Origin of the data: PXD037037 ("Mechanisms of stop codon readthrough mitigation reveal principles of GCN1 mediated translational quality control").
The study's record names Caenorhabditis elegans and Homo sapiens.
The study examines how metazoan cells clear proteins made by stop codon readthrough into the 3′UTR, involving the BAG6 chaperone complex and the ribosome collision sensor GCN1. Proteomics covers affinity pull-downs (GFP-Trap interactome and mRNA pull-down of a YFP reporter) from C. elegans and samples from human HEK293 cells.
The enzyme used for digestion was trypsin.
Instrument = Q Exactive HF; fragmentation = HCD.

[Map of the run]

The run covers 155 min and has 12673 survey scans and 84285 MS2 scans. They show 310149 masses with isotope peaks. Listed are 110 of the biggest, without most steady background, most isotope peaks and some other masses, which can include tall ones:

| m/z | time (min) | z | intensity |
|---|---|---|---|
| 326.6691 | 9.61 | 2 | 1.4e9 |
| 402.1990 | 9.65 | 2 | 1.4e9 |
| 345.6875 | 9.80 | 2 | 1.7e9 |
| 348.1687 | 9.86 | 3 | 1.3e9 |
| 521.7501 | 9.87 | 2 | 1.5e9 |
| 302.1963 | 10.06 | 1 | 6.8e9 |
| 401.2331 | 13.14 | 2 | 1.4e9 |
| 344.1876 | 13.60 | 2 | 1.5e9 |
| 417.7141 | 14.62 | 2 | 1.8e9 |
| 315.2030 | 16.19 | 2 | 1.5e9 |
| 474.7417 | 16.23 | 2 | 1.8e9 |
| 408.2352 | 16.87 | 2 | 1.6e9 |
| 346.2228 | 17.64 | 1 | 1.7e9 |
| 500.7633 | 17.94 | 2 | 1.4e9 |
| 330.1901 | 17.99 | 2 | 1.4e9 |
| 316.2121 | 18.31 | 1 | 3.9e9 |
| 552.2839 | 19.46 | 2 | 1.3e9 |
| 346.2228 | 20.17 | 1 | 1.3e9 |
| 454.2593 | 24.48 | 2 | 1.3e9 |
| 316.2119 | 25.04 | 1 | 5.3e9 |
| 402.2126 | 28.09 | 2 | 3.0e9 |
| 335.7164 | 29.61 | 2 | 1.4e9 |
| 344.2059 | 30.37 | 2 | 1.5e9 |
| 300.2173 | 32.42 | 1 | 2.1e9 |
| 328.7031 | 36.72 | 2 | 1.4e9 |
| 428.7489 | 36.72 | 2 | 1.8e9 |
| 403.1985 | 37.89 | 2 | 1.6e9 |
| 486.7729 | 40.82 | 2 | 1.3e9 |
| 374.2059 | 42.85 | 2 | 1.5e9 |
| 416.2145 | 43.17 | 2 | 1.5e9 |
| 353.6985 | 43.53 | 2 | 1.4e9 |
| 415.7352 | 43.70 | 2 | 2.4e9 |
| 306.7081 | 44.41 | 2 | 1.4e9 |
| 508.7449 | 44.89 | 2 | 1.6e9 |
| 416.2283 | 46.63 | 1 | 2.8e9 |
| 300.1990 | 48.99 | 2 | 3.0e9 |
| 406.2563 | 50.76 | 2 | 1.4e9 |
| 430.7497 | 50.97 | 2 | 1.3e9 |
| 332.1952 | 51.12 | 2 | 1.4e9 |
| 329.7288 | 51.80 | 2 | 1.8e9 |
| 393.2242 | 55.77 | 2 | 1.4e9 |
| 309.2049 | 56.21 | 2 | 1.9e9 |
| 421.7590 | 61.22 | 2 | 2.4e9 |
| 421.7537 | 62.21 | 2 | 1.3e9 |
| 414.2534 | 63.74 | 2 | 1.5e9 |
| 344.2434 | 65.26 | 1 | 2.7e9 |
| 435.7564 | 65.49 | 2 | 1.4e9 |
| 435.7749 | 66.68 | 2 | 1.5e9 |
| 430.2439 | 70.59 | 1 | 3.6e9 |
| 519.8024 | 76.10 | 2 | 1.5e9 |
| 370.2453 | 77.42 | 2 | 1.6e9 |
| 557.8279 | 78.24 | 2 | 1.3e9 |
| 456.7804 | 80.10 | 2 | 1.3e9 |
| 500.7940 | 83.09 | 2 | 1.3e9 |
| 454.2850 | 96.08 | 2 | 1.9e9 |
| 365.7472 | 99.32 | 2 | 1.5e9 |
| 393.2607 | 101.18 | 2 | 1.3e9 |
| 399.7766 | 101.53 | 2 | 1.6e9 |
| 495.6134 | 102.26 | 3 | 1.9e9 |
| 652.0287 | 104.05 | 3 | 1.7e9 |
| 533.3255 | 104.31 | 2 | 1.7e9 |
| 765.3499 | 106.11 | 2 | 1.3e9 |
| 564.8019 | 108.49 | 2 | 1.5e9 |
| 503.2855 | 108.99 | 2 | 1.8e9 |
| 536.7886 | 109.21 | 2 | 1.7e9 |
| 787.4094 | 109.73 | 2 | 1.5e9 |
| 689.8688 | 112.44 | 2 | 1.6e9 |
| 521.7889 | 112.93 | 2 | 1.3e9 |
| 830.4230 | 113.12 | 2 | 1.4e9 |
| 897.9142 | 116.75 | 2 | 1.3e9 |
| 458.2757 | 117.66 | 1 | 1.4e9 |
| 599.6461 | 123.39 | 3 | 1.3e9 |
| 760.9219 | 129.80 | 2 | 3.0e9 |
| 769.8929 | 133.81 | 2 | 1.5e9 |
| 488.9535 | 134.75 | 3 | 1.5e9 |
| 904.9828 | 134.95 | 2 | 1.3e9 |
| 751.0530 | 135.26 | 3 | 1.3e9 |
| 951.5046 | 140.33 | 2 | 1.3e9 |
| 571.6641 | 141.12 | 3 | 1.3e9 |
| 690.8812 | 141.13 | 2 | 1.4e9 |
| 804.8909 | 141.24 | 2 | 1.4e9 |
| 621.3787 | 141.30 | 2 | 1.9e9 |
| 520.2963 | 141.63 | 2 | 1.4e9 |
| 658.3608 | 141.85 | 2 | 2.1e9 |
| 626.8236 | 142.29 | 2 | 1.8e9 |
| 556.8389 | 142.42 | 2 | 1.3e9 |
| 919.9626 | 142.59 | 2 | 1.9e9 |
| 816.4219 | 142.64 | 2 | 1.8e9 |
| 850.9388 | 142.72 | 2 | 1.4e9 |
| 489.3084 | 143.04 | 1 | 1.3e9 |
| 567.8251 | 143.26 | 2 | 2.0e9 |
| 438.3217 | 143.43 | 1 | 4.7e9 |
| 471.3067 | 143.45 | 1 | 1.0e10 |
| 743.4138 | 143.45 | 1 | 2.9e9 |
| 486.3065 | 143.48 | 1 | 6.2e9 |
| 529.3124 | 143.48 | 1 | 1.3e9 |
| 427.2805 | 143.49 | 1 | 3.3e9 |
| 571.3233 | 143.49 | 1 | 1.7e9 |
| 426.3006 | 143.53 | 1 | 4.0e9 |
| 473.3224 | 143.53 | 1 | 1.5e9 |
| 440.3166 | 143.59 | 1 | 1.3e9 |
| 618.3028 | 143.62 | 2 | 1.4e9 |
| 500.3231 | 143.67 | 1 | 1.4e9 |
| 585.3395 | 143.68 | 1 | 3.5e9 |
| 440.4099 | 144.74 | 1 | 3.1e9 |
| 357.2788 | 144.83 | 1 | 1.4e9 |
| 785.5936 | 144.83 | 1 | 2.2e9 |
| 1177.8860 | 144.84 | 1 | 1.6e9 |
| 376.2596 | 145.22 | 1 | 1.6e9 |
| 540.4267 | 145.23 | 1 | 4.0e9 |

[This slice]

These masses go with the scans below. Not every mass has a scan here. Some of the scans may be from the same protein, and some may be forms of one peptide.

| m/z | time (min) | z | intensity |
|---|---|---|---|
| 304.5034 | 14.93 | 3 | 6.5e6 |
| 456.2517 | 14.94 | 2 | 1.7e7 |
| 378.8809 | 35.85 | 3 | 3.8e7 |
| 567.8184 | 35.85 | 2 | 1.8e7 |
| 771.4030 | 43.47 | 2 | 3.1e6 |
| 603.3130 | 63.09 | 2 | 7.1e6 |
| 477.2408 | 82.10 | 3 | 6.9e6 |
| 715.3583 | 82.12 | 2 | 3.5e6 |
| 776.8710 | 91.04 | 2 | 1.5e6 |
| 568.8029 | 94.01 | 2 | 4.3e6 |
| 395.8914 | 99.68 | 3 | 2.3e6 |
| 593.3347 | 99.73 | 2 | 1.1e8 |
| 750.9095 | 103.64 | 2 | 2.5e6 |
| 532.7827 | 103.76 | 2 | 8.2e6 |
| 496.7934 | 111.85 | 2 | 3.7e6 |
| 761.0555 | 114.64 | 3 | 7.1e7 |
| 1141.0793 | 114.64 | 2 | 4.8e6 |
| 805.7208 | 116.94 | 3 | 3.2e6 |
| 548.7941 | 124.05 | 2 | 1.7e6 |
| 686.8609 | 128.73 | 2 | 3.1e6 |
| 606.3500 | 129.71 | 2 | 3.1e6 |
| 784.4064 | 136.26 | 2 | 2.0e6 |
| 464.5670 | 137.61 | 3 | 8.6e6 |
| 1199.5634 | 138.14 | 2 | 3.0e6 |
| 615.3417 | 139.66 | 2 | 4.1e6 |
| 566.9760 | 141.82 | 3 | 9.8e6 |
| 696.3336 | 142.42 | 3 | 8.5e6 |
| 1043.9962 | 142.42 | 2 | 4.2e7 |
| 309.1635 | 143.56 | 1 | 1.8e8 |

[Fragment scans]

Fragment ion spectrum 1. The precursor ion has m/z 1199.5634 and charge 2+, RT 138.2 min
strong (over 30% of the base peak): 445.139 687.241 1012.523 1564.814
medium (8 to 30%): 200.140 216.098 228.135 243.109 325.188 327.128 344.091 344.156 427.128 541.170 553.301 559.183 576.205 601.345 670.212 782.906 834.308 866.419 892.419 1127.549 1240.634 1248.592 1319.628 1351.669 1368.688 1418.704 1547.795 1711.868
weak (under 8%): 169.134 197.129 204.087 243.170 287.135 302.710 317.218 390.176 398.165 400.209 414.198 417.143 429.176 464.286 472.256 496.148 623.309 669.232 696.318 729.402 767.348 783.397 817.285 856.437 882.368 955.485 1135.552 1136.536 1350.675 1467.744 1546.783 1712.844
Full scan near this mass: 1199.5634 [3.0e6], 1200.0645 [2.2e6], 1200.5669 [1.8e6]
Assigned peaks: [(317.218, "y3 +AVK"), (464.286, "y4 +F"), (601.345, "y5 +H"), (729.402, "y6 +Q"), (1012.523, "y9 +GPE"), (1127.549, "y10 +D"), (1240.634, "y11 +I"), (1368.688, "y12 +Q"), (1467.744, "y13 +V"), (1564.814, "y14 +P"), (782.906, "y14++"), (1711.868, "y15 +F"), (856.437, "y15++"), (344.091, "b3 +C(+39.99)EA"), (445.139, "b4 +T"), (559.183, "b5 +N"), (687.241, "b6 +Q"), (834.308, "b7 +F"), (1350.675, "y12-H2O"), (1351.669, "y12-NH3"), (1546.783, "y14-H2O"), (1547.795, "y14-NH3"), (427.128, "b4-H2O"), (541.170, "b5-H2O"), (669.232, "b6-H2O"), (670.212, "b6-NH3"), (817.285, "b7-NH3"), (417.143, "a4"), (169.134, "int. PV-CO"), (197.129, "int. PV"), (200.140, "int. VQ-CO"), (216.098, "int. TN"), (228.135, "int. VQ"), (243.109, "int. NQ"), (287.135, "int. ATN"), (325.188, "int. PVQ"), (344.156, "int. TNQ"), (390.176, "int. NQF"), (414.198, "int. QIDG"), (472.256, "int. QFPV"), (553.301, "int. PVQID")]
Ranked matches: {"C(+39.99)EATNQFPVQIDGPEQHFAVK": "70%", "something else": "30%"}

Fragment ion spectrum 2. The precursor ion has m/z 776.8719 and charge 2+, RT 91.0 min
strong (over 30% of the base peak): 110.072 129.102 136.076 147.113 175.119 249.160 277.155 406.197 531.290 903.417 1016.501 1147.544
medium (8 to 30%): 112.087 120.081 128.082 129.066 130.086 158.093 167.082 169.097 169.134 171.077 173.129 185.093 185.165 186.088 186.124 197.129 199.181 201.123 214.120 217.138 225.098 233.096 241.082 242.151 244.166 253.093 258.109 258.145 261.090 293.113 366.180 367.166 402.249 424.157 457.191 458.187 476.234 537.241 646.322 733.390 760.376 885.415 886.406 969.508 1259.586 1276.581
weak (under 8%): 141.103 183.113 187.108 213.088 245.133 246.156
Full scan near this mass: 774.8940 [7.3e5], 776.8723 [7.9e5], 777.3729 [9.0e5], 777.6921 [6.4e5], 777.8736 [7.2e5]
Assigned peaks: [(175.119, "y1 +R"), (402.249, "y3 +QV"), (531.290, "y4 +E"), (646.322, "y5 +D"), (903.417, "y7 +QE"), (1016.501, "y8 +L"), (1147.544, "y9 +M"), (1276.581, "y10 +E"), (277.155, "b2 +LY"), (406.197, "b3 +E"), (537.241, "b4 +M"), (158.093, "y1-NH3"), (885.415, "y7-H2O"), (760.376, "b6-H2O"), (249.160, "a2"), (217.138, "int. ML-CO"), (233.096, "int. EM-CO"), (242.151, "int. LQ"), (245.133, "int. ML"), (258.109, "int. QE"), (261.090, "int. EM"), (293.113, "int. YE"), (424.157, "int. YEM"), (112.087, "R-NH3 immonium"), (136.076, "Y immonium")]
Ranked matches: {"LYEMLQEDEQVR": "99%"}

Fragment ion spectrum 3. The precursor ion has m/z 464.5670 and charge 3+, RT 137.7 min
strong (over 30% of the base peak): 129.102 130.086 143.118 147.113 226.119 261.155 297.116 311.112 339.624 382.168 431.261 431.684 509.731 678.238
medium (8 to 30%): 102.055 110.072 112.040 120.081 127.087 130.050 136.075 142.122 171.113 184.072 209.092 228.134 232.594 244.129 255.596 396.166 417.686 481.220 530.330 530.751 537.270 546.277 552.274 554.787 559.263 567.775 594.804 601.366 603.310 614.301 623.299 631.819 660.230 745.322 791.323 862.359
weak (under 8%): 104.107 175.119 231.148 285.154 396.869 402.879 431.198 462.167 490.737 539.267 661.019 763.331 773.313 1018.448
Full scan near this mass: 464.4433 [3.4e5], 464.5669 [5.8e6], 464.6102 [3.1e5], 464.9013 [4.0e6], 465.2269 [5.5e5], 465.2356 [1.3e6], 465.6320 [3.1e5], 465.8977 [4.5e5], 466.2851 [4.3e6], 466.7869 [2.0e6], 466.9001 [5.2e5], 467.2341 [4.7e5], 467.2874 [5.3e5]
Assigned peaks: [(147.113, "y1 +K"), (261.155, "y2 +N"), (530.330, "y5 +GVL"), (862.359, "b7"), (431.684, "b7++"), (1018.448, "b9 +GV"), (509.731, "b9++"), (623.299, "b11++ +LN"), (129.102, "y1-H2O"), (130.086, "y1-NH3"), (244.129, "y2-NH3"), (102.055, "E immonium")]
Ranked matches: {"C(+57.02)LESEKDGVLNK": "40%", "something else": "60%"}

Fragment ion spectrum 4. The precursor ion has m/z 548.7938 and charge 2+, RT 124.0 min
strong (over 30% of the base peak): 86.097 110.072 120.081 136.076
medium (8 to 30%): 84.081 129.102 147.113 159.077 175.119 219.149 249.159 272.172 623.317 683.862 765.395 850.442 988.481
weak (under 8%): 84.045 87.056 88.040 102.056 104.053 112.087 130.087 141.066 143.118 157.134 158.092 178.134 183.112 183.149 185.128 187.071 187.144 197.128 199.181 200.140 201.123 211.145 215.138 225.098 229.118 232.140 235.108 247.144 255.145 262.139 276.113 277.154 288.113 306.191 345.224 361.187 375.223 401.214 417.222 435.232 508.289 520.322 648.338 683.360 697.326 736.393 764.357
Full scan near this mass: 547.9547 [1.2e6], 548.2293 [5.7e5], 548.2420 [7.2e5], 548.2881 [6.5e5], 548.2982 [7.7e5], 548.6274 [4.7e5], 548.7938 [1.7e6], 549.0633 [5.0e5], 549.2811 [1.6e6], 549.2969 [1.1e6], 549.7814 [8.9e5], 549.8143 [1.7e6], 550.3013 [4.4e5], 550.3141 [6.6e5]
Assigned peaks: [(175.119, "y1 +R"), (508.289, "y4 +VFS"), (623.317, "y5 +D"), (736.393, "y6 +I"), (850.442, "y7 +N"), (247.144, "b2 +FV"), (361.187, "b3 +N"), (158.092, "y1-NH3"), (219.149, "a2"), (86.097, "L/I immonium"), (87.056, "N immonium"), (88.040, "D immonium"), (112.087, "R-NH3 immonium"), (120.081, "F immonium")]
Ranked matches: {"FVNIDVFSR": "98%"}

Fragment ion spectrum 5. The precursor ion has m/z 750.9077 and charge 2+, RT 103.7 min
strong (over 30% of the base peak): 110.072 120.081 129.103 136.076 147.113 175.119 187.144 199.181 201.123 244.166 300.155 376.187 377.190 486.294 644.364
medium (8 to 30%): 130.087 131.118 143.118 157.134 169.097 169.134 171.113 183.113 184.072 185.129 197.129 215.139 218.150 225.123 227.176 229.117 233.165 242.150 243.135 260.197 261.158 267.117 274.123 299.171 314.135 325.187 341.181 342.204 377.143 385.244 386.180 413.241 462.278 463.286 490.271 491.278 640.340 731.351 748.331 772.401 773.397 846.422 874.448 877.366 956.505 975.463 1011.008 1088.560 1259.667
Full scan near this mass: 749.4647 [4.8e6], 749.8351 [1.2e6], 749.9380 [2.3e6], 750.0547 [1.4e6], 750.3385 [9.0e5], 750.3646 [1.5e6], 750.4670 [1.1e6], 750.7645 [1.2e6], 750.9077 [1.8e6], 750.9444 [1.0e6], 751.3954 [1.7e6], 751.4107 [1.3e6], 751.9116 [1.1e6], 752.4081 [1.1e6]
Assigned peaks: [(147.113, "y1 +K"), (260.197, "y2 +L"), (486.294, "y4 +PE"), (956.505, "y8"), (1259.667, "y11 +GFV"), (242.150, "b2 +IQ"), (299.171, "b3 +G"), (129.103, "y1-H2O"), (130.087, "y1-NH3"), (225.123, "b2-NH3"), (120.081, "F immonium")]
Ranked matches: {"IQGFVEVNQPELK": "99%"}

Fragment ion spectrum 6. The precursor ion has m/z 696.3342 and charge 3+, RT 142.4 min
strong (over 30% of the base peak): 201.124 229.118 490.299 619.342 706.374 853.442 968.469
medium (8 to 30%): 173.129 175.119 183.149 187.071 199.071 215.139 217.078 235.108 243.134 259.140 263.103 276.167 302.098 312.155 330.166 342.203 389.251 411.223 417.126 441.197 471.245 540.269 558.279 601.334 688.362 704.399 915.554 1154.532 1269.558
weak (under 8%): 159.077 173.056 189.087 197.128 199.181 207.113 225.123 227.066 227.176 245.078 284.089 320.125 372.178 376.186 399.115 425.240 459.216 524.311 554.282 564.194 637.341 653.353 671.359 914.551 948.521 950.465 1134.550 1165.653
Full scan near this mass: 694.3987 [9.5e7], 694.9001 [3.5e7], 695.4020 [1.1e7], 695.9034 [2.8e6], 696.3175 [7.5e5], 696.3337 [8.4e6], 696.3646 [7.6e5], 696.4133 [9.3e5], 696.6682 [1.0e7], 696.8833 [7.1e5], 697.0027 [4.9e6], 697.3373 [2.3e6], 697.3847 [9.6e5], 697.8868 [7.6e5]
Assigned peaks: [(175.119, "y1 +R"), (276.167, "y2 +T"), (389.251, "y3 +L"), (490.299, "y4 +T"), (619.342, "y5 +E"), (706.374, "y6 +S"), (853.442, "y7 +F"), (968.469, "y8 +D"), (1154.532, "y10 +GE"), (1269.558, "y11 +D"), (229.118, "b2 +VE"), (342.203, "b3 +I"), (471.245, "b4 +E"), (558.279, "b5 +S"), (671.359, "b6 +L"), (259.140, "y2-NH3"), (601.334, "y5-H2O"), (688.362, "y6-H2O"), (950.465, "y8-H2O"), (540.269, "b5-H2O"), (653.353, "b6-H2O"), (201.124, "a2"), (159.077, "int. GE-CO"), (173.056, "int. DG"), (187.071, "int. GE"), (197.128, "int. TL-H2O"), (207.113, "int. FS-CO"), (215.139, "int. TL"), (225.123, "int. EI-H2O"), (227.066, "int. ED-H2O"), (235.108, "int. FS"), (243.134, "int. EI"), (245.078, "int. ED"), (263.103, "int. FD"), (284.089, "int. DGE-H2O"), (302.098, "int. DGE"), (312.155, "int. IES-H2O"), (320.125, "int. FDG"), (330.166, "int. IES"), (372.178, "int. EIE"), (376.186, "int. LFD"), (417.126, "int. DGED")]
Ranked matches: {"VEIESLFDGEDFSETLTR": "99%"}

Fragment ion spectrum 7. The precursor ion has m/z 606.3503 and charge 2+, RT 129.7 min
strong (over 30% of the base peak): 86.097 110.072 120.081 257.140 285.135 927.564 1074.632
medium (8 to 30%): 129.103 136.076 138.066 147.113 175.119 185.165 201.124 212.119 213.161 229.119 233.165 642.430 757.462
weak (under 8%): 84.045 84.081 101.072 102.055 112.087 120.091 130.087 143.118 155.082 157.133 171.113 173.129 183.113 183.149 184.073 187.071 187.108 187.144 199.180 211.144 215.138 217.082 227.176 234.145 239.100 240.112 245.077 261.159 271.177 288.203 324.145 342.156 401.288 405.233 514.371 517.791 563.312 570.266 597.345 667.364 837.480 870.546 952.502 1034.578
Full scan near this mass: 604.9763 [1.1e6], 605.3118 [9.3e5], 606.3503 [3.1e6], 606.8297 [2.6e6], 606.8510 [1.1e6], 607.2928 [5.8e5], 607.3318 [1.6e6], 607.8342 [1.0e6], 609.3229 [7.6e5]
Assigned peaks: [(175.119, "y1 +R"), (288.203, "y2 +L"), (401.288, "y3 +L"), (514.371, "y4 +L"), (642.430, "y5 +Q"), (757.462, "y6 +D"), (870.546, "y7 +I"), (927.564, "y8 +G"), (1074.632, "y9 +F"), (285.135, "b2 +HF"), (342.156, "b3 +G"), (570.266, "b5 +ID"), (271.177, "y2-NH3"), (324.145, "b3-H2O"), (257.140, "a2"), (597.345, "p-H2O++"), (143.118, "int. GI-CO"), (171.113, "int. GI"), (199.180, "int. LL-CO"), (201.124, "int. ID-CO"), (227.176, "int. LL"), (229.119, "int. ID"), (84.045, "Q-NH3 immonium"), (86.097, "L/I immonium"), (101.072, "Q immonium"), (110.072, "H immonium"), (112.087, "R-NH3 immonium"), (120.081, "F immonium")]
Ranked matches: {"HFGIDQLLLR": "99%"}

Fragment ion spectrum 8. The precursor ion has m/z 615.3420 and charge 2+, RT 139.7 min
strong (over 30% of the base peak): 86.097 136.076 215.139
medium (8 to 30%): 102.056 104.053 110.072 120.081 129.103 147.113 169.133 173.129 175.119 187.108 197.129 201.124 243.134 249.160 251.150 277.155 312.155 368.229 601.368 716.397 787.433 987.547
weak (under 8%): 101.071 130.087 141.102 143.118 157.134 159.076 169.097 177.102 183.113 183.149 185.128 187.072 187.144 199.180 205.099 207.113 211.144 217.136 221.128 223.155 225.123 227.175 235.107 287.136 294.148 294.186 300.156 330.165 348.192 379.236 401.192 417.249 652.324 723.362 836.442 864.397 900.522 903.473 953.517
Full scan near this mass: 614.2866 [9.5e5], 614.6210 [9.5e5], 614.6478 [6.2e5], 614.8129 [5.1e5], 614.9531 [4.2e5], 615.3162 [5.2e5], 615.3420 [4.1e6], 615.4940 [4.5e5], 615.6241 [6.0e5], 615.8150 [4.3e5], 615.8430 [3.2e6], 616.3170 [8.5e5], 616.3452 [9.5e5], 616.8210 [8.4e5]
Assigned peaks: [(175.119, "y1 +R"), (417.249, "y3 +LE"), (601.368, "y5 +AI"), (716.397, "y6 +D"), (787.433, "y7 +A"), (900.522, "y8 +L"), (987.547, "y9 +S"), (243.134, "b2 +EL"), (330.165, "b3 +S"), (287.136, "y2-NH3"), (225.123, "b2-H2O"), (312.155, "b3-H2O"), (102.056, "a1"), (215.139, "a2"), (300.156, "int. LAD"), (86.097, "L/I immonium")]
Ranked matches: {"ELSLADAILER": "99%"}

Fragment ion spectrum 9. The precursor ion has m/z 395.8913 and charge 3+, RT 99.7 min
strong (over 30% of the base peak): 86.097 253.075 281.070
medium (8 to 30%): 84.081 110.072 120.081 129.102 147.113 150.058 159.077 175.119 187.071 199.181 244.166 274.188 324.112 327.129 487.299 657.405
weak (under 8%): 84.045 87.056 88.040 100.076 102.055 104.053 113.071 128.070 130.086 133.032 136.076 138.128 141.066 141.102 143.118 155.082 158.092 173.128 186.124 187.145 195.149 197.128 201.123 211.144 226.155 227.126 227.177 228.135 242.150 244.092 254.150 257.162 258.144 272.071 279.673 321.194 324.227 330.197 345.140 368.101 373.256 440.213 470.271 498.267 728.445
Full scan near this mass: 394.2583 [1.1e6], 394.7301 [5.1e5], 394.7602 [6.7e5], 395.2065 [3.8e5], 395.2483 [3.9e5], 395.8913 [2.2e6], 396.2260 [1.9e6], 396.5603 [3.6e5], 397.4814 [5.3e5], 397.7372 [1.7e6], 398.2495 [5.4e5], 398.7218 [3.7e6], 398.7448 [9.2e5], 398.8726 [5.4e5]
Assigned peaks: [(175.119, "y1 +R"), (274.188, "y2 +V"), (373.256, "y3 +V"), (487.299, "y4 +N"), (657.405, "y6 +GL"), (728.445, "y7 +A"), (187.071, "b2 +DA"), (244.092, "b3 +G"), (345.140, "b4 +T"), (158.092, "y1-NH3"), (257.162, "y2-NH3"), (470.271, "y4-NH3"), (327.129, "b4-H2O"), (440.213, "b5-H2O"), (88.040, "a1"), (159.077, "a2"), (242.150, "int. IAG"), (86.097, "L/I immonium"), (87.056, "N immonium")]
Ranked matches: {"DAGTIAGLNVVR": "99%"}

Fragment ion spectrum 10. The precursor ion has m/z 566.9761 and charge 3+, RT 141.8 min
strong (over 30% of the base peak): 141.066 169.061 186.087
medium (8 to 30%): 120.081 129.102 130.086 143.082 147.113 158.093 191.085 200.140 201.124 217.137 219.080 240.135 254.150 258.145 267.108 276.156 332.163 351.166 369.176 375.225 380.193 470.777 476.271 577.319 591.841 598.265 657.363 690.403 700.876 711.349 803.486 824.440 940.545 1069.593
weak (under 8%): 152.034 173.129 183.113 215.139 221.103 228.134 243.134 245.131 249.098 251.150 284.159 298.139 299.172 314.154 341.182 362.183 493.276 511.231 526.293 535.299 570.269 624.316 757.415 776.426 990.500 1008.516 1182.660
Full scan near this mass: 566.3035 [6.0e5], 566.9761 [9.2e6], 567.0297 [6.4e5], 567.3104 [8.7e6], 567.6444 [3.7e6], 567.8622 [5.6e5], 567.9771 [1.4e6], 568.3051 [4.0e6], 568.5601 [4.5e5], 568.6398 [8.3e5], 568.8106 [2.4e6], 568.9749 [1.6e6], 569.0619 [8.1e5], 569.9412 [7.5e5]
Assigned peaks: [(147.113, "y1 +K"), (276.156, "y2 +E"), (375.225, "y3 +V"), (476.271, "y4 +T"), (577.319, "y5 +T"), (690.403, "y6 +L"), (803.486, "y7 +L"), (940.545, "y8 +H"), (470.777, "y8++"), (1069.593, "y9 +E"), (535.299, "y9++"), (591.841, "y10++ +I"), (657.363, "y11++ +M"), (700.876, "y12++ +S"), (757.415, "y13++ +I"), (186.087, "b2 +AN"), (299.172, "b3 +I"), (129.102, "y1-H2O"), (130.086, "y1-NH3"), (258.145, "y2-H2O"), (526.293, "y9-H2O++"), (169.061, "b2-NH3"), (369.176, "b4-NH3"), (158.093, "a2"), (173.129, "int. IS-CO"), (183.113, "int. IS-H2O"), (191.085, "int. SM-CO"), (200.140, "int. NI-CO"), (201.124, "int. IS"), (215.139, "int. LT"), (217.137, "int. MI-CO"), (219.080, "int. SM"), (228.134, "int. NI"), (243.134, "int. IE"), (245.131, "int. MI"), (249.098, "int. EH-H2O"), (251.150, "int. HL"), (267.108, "int. EH"), (314.154, "int. ISM-H2O"), (332.163, "int. ISM"), (362.183, "int. IEH-H2O"), (380.193, "int. IEH"), (493.276, "int. IEHL"), (511.231, "int. MIEH")]
Ranked matches: {"ANISMIEHLLTTVEK": "99%"}

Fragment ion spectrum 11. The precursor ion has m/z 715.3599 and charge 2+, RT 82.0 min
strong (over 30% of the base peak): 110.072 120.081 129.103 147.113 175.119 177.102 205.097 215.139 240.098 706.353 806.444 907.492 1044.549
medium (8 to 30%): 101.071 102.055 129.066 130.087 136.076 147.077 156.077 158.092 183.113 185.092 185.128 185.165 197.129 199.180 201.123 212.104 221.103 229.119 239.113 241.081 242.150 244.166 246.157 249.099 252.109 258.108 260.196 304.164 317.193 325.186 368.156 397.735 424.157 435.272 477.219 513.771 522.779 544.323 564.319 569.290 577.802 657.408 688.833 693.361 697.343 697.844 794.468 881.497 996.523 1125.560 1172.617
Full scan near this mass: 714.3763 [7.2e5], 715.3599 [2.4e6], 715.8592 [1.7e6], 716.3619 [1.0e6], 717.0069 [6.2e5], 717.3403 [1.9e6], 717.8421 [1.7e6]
Assigned peaks: [(175.119, "y1 +R"), (435.272, "y3 +FI"), (564.319, "y4 +E"), (693.361, "y5 +E"), (806.444, "y6 +L"), (907.492, "y7 +T"), (1044.549, "y8 +H"), (522.779, "y8++"), (1172.617, "y9 +Q"), (258.108, "b2 +EQ"), (158.092, "y1-NH3"), (513.771, "y8-H2O++"), (577.802, "y9-H2O++"), (240.098, "b2-H2O"), (241.081, "b2-NH3"), (368.156, "b3-H2O"), (102.055, "a1"), (706.353, "p-H2O++"), (197.129, "int. TL-H2O"), (215.139, "int. TL"), (221.103, "int. HT-H2O"), (239.113, "int. HT"), (101.071, "Q immonium"), (110.072, "H immonium"), (120.081, "F immonium")]
Ranked matches: {"EQQHTLEEFIR": "99%"}

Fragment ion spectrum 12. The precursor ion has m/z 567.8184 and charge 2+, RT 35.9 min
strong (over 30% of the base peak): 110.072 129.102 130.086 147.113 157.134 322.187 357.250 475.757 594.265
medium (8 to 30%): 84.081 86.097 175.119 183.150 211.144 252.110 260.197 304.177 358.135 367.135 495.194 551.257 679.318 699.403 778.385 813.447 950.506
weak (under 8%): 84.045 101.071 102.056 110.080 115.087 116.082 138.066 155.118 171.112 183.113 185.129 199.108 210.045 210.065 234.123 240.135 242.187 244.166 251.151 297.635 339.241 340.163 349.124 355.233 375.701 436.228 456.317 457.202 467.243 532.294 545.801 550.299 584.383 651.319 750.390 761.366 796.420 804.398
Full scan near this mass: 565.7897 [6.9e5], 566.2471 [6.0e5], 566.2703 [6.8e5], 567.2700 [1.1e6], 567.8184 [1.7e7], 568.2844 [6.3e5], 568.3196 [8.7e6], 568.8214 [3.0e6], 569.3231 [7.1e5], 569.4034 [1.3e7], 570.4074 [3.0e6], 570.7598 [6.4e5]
Assigned peaks: [(147.113, "y1 +K"), (260.197, "y2 +L"), (357.250, "y3 +P"), (456.317, "y4 +V"), (699.403, "y6 +DQ"), (813.447, "y7 +N"), (950.506, "y8 +H"), (475.757, "y8++"), (532.294, "y9++ +L"), (185.129, "b2 +AL"), (322.187, "b3 +H"), (436.228, "b4 +N"), (551.257, "b5 +D"), (679.318, "b6 +Q"), (340.163, "b6++"), (778.385, "b7 +V"), (129.102, "y1-H2O"), (130.086, "y1-NH3"), (242.187, "y2-H2O"), (339.241, "y3-H2O"), (796.420, "y7-NH3"), (467.243, "y8-NH3++"), (304.177, "b3-H2O"), (761.366, "b7-NH3"), (157.134, "a2"), (651.319, "a6"), (750.390, "a7"), (183.150, "int. PL-CO"), (211.144, "int. PL"), (251.151, "int. LH"), (252.110, "int. HN"), (358.135, "int. NDQ"), (367.135, "int. HND"), (457.202, "int. NDQV"), (495.194, "int. HNDQ"), (84.045, "Q-NH3 immonium"), (84.081, "K-NH3 immonium"), (86.097, "L/I immonium"), (101.071, "Q immonium"), (110.072, "H immonium")]
Ranked matches: {"ALHNDQVPLK": "99%"}

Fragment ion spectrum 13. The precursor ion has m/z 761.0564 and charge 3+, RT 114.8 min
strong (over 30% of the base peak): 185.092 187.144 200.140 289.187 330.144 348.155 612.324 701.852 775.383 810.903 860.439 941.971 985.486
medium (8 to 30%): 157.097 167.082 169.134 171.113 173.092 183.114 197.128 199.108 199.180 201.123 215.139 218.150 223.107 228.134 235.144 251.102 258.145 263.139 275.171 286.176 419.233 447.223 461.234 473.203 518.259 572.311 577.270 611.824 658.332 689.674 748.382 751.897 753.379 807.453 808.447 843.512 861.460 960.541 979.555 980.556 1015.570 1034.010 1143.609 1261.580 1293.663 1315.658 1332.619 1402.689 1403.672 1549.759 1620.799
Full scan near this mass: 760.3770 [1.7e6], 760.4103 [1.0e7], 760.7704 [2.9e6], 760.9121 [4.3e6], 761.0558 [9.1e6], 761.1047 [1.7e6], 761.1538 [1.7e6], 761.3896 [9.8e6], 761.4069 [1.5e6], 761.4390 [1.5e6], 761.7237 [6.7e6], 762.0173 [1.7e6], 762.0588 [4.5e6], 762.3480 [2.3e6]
Assigned peaks: [(218.150, "y2 +AK"), (289.187, "y3 +A"), (461.234, "y5 +GD"), (843.512, "y8 +RLI"), (1143.609, "y11 +QGD"), (572.311, "y11++"), (1315.658, "y13 +GD"), (658.332, "y13++"), (1402.689, "y14 +S"), (701.852, "y14++"), (1549.759, "y15 +F"), (775.383, "y15++"), (1620.799, "y16 +A"), (810.903, "y16++"), (860.439, "y17++ +V"), (941.971, "y18++ +Y"), (985.486, "y19++ +S"), (1034.010, "y20++ +P"), (689.674, "y20+++"), (215.139, "b2 +IT"), (200.140, "y2-H2O"), (201.123, "y2-NH3"), (197.128, "b2-H2O"), (861.460, "b8-H2O"), (187.144, "a2"), (157.097, "int. PS-CO"), (167.082, "int. PS-H2O"), (171.113, "int. VA"), (185.092, "int. PS"), (199.108, "int. TP"), (223.107, "int. SY-CO"), (235.144, "int. YV-CO"), (251.102, "int. SY"), (263.139, "int. YV"), (330.144, "int. PSY-H2O"), (348.155, "int. PSY"), (447.223, "int. PSYV"), (518.259, "int. PSYVA")]
Ranked matches: {"ITPSYVAFSGDQGDRLIGDAAK": "99%"}

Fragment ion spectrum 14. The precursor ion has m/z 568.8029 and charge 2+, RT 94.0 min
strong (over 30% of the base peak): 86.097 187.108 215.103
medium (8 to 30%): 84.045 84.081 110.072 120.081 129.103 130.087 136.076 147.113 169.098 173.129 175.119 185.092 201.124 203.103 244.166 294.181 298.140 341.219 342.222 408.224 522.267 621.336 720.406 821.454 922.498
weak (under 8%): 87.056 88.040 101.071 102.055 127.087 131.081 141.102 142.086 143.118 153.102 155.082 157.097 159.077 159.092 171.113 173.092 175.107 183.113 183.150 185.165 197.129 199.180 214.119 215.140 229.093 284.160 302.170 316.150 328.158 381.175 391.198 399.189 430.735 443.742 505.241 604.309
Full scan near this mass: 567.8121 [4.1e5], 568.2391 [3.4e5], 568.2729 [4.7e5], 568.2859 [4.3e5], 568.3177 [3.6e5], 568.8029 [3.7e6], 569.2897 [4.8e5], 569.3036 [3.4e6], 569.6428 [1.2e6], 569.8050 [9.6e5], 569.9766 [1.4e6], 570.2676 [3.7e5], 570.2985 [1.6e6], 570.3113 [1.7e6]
Assigned peaks: [(147.113, "y1 +K"), (294.181, "y2 +F"), (408.224, "y3 +N"), (522.267, "y4 +N"), (621.336, "y5 +V"), (720.406, "y6 +V"), (821.454, "y7 +T"), (922.498, "y8 +T"), (215.103, "b2 +DV"), (316.150, "b3 +T"), (129.103, "y1-H2O"), (130.087, "y1-NH3"), (391.198, "y3-NH3"), (505.241, "y4-NH3"), (604.309, "y5-NH3"), (298.140, "b3-H2O"), (399.189, "b4-H2O"), (88.040, "a1"), (187.108, "a2"), (173.129, "int. VT-CO"), (175.107, "int. TT-CO"), (183.113, "int. VT-H2O"), (185.092, "int. TT-H2O"), (201.124, "int. VT"), (203.103, "int. TT"), (214.119, "int. VN"), (229.093, "int. NN"), (284.160, "int. VTT-H2O"), (302.170, "int. VTT"), (84.081, "K-NH3 immonium"), (87.056, "N immonium"), (120.081, "F immonium")]
Ranked matches: {"DVTTVVNNFK": "99%"}

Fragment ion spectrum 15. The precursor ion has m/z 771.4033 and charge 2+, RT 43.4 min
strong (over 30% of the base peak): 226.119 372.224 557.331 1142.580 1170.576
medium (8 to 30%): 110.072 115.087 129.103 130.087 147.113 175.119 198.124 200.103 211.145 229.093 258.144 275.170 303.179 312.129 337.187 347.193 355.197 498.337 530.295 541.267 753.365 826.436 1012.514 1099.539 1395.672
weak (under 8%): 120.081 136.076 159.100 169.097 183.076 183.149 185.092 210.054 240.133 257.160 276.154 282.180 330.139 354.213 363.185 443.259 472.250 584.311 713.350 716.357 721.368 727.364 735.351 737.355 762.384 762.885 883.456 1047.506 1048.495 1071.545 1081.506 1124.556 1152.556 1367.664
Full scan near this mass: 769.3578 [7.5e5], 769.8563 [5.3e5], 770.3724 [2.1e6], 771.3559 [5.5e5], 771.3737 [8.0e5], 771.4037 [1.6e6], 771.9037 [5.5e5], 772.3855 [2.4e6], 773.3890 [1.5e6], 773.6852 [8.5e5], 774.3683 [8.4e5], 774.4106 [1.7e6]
Assigned peaks: [(147.113, "y1 +K"), (275.170, "y2 +Q"), (372.224, "y3 +P"), (443.259, "y4 +A"), (530.295, "y5 +S"), (716.357, "y7 +GE"), (200.103, "b2 +AQ"), (584.311, "b5 +IRD"), (713.350, "b6 +E"), (826.436, "b7 +L"), (883.456, "b8 +G"), (1012.514, "b9 +E"), (1099.539, "b10 +S"), (1170.576, "b11 +A"), (1395.672, "b13 +PQ"), (129.103, "y1-H2O"), (130.087, "y1-NH3"), (257.160, "y2-H2O"), (258.144, "y2-NH3"), (354.213, "y3-H2O"), (355.197, "y3-NH3"), (727.364, "y13-NH3++"), (183.076, "b2-NH3"), (1081.506, "b10-H2O"), (541.267, "b10-H2O++"), (1152.556, "b11-H2O"), (1071.545, "a10"), (1142.580, "a11"), (762.384, "p-H2O++"), (762.885, "p-NH3++"), (169.097, "int. AP"), (198.124, "int. PQ-CO"), (226.119, "int. PQ")]
Ranked matches: {"AQIRDELGESAPQK": "99%"}

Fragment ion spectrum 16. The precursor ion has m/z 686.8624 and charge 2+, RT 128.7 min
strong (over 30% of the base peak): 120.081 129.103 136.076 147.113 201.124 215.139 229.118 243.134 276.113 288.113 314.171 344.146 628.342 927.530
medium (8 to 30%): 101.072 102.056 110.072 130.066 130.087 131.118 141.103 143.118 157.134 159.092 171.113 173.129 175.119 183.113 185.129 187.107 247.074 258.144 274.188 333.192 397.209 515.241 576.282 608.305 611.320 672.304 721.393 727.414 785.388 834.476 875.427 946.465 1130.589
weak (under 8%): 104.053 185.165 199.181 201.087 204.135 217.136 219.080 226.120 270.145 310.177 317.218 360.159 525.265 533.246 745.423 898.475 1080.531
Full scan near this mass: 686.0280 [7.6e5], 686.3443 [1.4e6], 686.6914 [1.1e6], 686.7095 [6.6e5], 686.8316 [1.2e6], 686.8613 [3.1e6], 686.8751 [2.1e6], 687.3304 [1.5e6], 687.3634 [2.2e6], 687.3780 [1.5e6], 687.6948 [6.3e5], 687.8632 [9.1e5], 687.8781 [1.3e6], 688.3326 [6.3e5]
Assigned peaks: [(147.113, "y1 +K"), (333.192, "y2 +W"), (576.282, "y4 +NE"), (875.427, "y7 +GLE"), (946.465, "y8 +A"), (1130.589, "y10 +AL"), (243.134, "b2 +LE"), (314.171, "b3 +A"), (129.103, "y1-H2O"), (130.087, "y1-NH3"), (215.139, "a2"), (102.056, "E immonium"), (159.092, "W immonium")]
Ranked matches: {"LEALAGLENEWK": "99%"}
Looks chimeric with: DLDMLLM(+15.99)QSYK (2+, m/z 686.83): b2 229.118, y2 310.177, b3 344.146, y3 397.209, y4 525.265, y5 672.304, y6 785.388, y7 898.475

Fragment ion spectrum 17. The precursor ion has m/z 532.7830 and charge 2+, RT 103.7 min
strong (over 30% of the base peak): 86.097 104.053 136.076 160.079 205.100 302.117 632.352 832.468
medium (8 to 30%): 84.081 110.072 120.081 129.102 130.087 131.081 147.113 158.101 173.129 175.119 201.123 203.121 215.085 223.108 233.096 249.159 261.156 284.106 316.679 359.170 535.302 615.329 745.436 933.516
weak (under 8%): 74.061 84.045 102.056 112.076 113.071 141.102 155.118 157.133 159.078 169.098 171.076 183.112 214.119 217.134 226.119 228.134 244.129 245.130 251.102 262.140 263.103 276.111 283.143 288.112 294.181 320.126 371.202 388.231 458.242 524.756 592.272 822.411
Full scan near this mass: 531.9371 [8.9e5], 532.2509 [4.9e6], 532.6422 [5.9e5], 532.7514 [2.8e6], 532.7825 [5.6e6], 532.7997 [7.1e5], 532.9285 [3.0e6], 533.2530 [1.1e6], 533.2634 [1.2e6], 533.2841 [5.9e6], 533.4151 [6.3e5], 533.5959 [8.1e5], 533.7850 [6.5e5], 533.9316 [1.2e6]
Assigned peaks: [(175.119, "y1 +R"), (388.231, "y3 +NV"), (535.302, "y4 +F"), (632.352, "y5 +P"), (316.679, "y5++"), (745.436, "y6 +L"), (832.468, "y7 +S"), (933.516, "y8 +T"), (233.096, "b2 +MT"), (320.126, "b3 +S"), (371.202, "y3-NH3"), (615.329, "y5-NH3"), (215.085, "b2-H2O"), (302.117, "b3-H2O"), (205.100, "a2"), (173.129, "int. SL-CO"), (183.112, "int. SL-H2O"), (201.123, "int. SL"), (214.119, "int. NV"), (217.134, "int. PF-CO"), (245.130, "int. PF"), (359.170, "int. PFN"), (458.242, "int. PFNV"), (74.061, "T immonium"), (86.097, "L/I immonium"), (104.053, "M immonium"), (120.081, "F immonium")]
Ranked matches: {"MTSLPFNVR": "99%"}

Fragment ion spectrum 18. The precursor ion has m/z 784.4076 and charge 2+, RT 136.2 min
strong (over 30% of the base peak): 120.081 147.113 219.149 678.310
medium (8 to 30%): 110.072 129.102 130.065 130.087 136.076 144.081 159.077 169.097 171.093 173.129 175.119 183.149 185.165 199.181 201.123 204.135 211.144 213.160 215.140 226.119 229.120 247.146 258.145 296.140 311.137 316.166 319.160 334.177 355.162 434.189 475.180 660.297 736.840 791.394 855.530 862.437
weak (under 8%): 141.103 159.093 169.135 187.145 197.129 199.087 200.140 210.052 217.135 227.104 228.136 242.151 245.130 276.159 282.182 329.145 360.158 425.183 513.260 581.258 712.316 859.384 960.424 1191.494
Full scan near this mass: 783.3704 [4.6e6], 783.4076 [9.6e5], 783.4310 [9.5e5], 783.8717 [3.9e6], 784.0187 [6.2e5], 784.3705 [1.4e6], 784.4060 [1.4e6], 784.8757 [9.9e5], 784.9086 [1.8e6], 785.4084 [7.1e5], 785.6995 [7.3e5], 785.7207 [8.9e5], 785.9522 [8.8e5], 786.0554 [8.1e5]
Assigned peaks: [(147.113, "y1 +K"), (204.135, "y2 +G"), (319.160, "y3 +D"), (434.189, "y4 +D"), (581.258, "y5 +F"), (678.310, "y6 +P"), (791.394, "y7 +I"), (862.437, "y8 +A"), (247.146, "b2 +FV"), (334.177, "b3 +S"), (129.102, "y1-H2O"), (130.087, "y1-NH3"), (660.297, "y6-H2O"), (316.166, "b3-H2O"), (219.149, "a2"), (159.077, "int. SA"), (183.149, "int. IP-CO"), (187.145, "int. TI-CO"), (197.129, "int. TI-H2O"), (211.144, "int. IP"), (215.140, "int. TI"), (217.135, "int. PF-CO"), (245.130, "int. PF"), (258.145, "int. VSA"), (282.182, "int. AIP"), (360.158, "int. PFD"), (475.180, "int. PFDD"), (120.081, "F immonium")]
Ranked matches: {"FVSASTIAIPFDDGK": "99%"}

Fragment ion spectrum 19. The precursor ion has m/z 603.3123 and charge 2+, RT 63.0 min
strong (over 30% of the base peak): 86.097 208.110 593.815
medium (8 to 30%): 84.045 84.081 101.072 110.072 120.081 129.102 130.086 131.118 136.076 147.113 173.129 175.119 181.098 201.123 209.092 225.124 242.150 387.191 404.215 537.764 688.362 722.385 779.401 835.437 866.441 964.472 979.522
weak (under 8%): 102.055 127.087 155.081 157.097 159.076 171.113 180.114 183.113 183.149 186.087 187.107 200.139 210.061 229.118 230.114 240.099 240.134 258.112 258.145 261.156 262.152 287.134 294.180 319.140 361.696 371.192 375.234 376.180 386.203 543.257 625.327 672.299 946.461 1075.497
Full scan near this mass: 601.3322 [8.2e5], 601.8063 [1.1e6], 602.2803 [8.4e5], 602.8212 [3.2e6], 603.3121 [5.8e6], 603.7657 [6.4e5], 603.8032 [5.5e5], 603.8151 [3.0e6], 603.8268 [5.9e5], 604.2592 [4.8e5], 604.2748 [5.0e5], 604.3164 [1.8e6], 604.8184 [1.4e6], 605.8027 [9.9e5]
Assigned peaks: [(147.113, "y1 +K"), (404.215, "y3 +QE"), (688.362, "y6 +GNI"), (835.437, "y7 +F"), (964.472, "y8 +E"), (242.150, "b2 +LQ"), (371.192, "b3 +E"), (129.102, "y1-H2O"), (130.086, "y1-NH3"), (258.145, "y2-H2O"), (386.203, "y3-H2O"), (387.191, "y3-NH3"), (946.461, "y8-H2O"), (1075.497, "y9-NH3"), (537.764, "y9-H2O++"), (225.124, "b2-NH3"), (672.299, "b6-NH3"), (319.140, "int. FGN"), (84.045, "E-H2O immonium"), (84.081, "K-NH3 immonium"), (86.097, "L/I immonium"), (101.072, "Q immonium"), (102.055, "E immonium"), (120.081, "F immonium")]
Ranked matches: {"LQEFGNIQEK": "99%"}

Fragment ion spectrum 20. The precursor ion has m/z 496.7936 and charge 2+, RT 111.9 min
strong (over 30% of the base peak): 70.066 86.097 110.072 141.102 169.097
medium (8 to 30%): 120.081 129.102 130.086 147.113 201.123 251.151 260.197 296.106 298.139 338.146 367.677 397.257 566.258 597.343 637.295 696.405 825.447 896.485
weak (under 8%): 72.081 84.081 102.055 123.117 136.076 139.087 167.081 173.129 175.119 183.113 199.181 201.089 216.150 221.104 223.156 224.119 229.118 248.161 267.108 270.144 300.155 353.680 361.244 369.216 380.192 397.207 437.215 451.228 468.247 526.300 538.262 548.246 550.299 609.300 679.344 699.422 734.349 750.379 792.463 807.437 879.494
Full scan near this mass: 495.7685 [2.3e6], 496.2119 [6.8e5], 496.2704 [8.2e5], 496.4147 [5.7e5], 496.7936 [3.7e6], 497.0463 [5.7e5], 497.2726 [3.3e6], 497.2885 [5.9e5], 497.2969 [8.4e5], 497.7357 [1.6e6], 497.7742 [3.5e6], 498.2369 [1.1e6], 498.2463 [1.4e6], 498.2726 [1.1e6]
Assigned peaks: [(147.113, "y1 +K"), (248.161, "y2 +T"), (361.244, "y3 +L"), (792.463, "y7"), (879.494, "y8 +S"), (201.123, "b2 +IS"), (129.102, "y1-H2O"), (130.086, "y1-NH3"), (183.113, "b2-H2O"), (173.129, "a2"), (84.081, "K-NH3 immonium"), (86.097, "L/I immonium"), (120.081, "F immonium")]
Ranked matches: {"ISFNGLLTK": "75%", "something else": "25%"}

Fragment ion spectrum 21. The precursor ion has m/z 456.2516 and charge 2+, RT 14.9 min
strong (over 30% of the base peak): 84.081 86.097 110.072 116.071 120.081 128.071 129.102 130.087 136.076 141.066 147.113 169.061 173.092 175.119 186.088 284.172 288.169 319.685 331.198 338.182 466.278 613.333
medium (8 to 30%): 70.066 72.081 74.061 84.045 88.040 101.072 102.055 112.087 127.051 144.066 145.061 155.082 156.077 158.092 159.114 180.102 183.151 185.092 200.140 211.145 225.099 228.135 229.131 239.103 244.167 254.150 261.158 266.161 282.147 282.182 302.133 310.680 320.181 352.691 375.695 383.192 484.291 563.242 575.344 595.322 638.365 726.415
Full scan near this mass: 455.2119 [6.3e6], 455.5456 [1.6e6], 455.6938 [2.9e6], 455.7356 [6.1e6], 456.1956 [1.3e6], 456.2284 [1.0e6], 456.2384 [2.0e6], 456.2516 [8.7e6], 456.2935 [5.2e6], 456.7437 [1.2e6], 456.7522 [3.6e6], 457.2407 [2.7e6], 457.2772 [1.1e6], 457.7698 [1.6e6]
Assigned peaks: [(147.113, "y1 +K"), (284.172, "y2 +H"), (484.291, "y4 +TV"), (613.333, "y5 +E"), (726.415, "y6 +L"), (186.088, "b2 +AN"), (129.102, "y1-H2O"), (130.087, "y1-NH3"), (266.161, "y2-H2O"), (466.278, "y4-H2O"), (595.322, "y5-H2O"), (169.061, "b2-NH3"), (282.147, "b3-NH3"), (158.092, "a2"), (338.182, "int. TVH"), (72.081, "V immonium"), (74.061, "T immonium"), (84.045, "E-H2O immonium"), (84.081, "K-NH3 immonium"), (86.097, "L/I immonium"), (102.055, "E immonium"), (110.072, "H immonium")]
Ranked matches: {"ANLETVHK": "99%"}

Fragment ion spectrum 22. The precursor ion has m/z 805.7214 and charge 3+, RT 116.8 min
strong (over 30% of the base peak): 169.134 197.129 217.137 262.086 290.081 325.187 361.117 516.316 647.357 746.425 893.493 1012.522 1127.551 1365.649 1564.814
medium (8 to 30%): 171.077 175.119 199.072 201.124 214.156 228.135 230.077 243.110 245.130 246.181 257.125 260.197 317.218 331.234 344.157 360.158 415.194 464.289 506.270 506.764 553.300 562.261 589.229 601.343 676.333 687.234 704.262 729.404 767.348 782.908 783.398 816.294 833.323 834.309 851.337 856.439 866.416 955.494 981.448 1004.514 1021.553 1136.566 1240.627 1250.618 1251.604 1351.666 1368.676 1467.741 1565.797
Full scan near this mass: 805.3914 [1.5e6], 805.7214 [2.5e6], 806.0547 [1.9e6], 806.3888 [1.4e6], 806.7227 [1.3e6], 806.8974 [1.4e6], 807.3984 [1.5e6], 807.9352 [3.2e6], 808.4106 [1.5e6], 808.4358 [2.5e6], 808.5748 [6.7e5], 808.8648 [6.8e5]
Assigned peaks: [(246.181, "y2 +VK"), (317.218, "y3 +A"), (464.289, "y4 +F"), (601.343, "y5 +H"), (729.404, "y6 +Q"), (955.494, "y8 +PE"), (1012.522, "y9 +G"), (506.764, "y9++"), (1127.551, "y10 +D"), (1240.627, "y11 +I"), (1368.676, "y12 +Q"), (1467.741, "y13 +V"), (1564.814, "y14 +P"), (782.908, "y14++"), (856.439, "y15++ +F"), (290.081, "b2 +C(+57.02)E"), (361.117, "b3 +A"), (704.262, "b6 +TNQ"), (851.337, "b7 +F"), (1351.666, "y12-NH3"), (676.333, "y12-NH3++"), (687.234, "b6-NH3"), (833.323, "b7-H2O"), (834.309, "b7-NH3"), (262.086, "a2"), (169.134, "int. PV-CO"), (197.129, "int. PV"), (228.135, "int. VQ"), (243.110, "int. NQ"), (325.187, "int. PVQ"), (344.157, "int. TNQ"), (415.194, "int. ATNQ"), (553.300, "int. PVQID")]
Ranked matches: {"C(+57.02)EATNQFPVQIDGPEQHFAVK": "99%"}
Looks chimeric with: LMDNDQFVMGQALK (2+, m/z 805.39): b2 245.130, y2 260.197, y3 331.234, b3 360.158, y5 516.316, b5 589.229, y6 647.357, y7 746.425, y8 893.493, y9 1021.553, y11 1250.618, y12 1365.649

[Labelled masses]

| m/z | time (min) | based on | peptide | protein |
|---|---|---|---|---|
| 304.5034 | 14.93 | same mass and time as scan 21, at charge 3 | ANLETVHK | moa-1 |
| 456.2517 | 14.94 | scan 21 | ANLETVHK | moa-1 |
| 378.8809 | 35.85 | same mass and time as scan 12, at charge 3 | ALHNDQVPLK | zig-11 |
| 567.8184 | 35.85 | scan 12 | ALHNDQVPLK | zig-11 |
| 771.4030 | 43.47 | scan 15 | AQIRDELGESAPQK | F44G4.1 |
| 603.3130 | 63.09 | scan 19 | LQEFGNIQEK | acdh-12 |
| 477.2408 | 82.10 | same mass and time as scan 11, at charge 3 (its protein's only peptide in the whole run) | EQQHTLEEFIR | rnf-126 (rests on one peptide) |
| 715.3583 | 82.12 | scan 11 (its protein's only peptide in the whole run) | EQQHTLEEFIR | rnf-126 (rests on one peptide) |
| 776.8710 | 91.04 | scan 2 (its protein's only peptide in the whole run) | LYEMLQEDEQVR | taco-1 (rests on one peptide) |
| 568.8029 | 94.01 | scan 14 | DVTTVVNNFK | moa-1 |
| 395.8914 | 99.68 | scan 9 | DAGTIAGLNVVR | hsp-3 |
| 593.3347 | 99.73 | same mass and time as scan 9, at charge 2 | DAGTIAGLNVVR | hsp-3 |
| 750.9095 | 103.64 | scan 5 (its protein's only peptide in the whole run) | IQGFVEVNQPELK | NTF2 domain-containing protein (O18697) (rests on one peptide) |
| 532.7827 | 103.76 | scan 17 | MTSLPFNVR | mtx-2 |
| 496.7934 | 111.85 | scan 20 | ISFNGLLTK (uncertain) | prx-3, if the peptide is right |
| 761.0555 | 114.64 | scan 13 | ITPSYVAFSGDQGDRLIGDAAK | hsp-3 |
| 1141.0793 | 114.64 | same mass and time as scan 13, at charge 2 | ITPSYVAFSGDQGDRLIGDAAK | hsp-3 |
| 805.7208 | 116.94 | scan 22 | C(+57.02)EATNQFPVQIDGPEQHFAVK | zig-11 |
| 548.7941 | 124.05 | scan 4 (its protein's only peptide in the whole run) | FVNIDVFSR | rad-54.l (rests on one peptide) |
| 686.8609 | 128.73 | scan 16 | LEALAGLENEWK | moa-1 |
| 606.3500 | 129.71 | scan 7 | HFGIDQLLLR | tat-1 |
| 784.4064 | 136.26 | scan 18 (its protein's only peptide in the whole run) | FVSASTIAIPFDDGK | poml-2 (rests on one peptide) |
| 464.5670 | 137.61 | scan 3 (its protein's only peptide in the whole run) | C(+57.02)LESEKDGVLNK (only a guess) | CEP89, if the peptide is right (rests on one peptide) |
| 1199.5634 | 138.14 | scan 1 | C(+39.99)EATNQFPVQIDGPEQHFAVK (uncertain) | zig-11, if the peptide is right |
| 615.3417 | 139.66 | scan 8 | ELSLADAILER | ctf-4 |
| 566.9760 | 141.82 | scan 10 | ANISMIEHLLTTVEK | mtx-2 |
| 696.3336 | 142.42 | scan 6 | VEIESLFDGEDFSETLTR | hsp-3 |
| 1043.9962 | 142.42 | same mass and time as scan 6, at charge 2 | VEIESLFDGEDFSETLTR | hsp-3 |
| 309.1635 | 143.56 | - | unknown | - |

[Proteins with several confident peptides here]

- Scans 6, 9 and 13: 3 peptides of Heat shock 70 kDa protein C (hsp-3, P27420). These scans cover residues 66-87, 191-202 and 312-329 of its 661 residues.
- Scans 10 and 17: 2 peptides of Metaxin-2 homolog (mtx-2, P34599). These scans cover residues 54-62 and 117-131 of its 230 residues.
- Scans 12 and 22: 2 peptides of Ig-like domain-containing protein (zig-11, Q9BPN5). These scans cover residues 219-239 and 292-301 of its 304 residues. Scan 1 may belong here too.
- Scans 14, 16 and 21: 3 peptides of WSN domain-containing protein (moa-1, C3JXD8). These scans cover residues 251-258, 486-495 and 632-643 of its 1238 residues.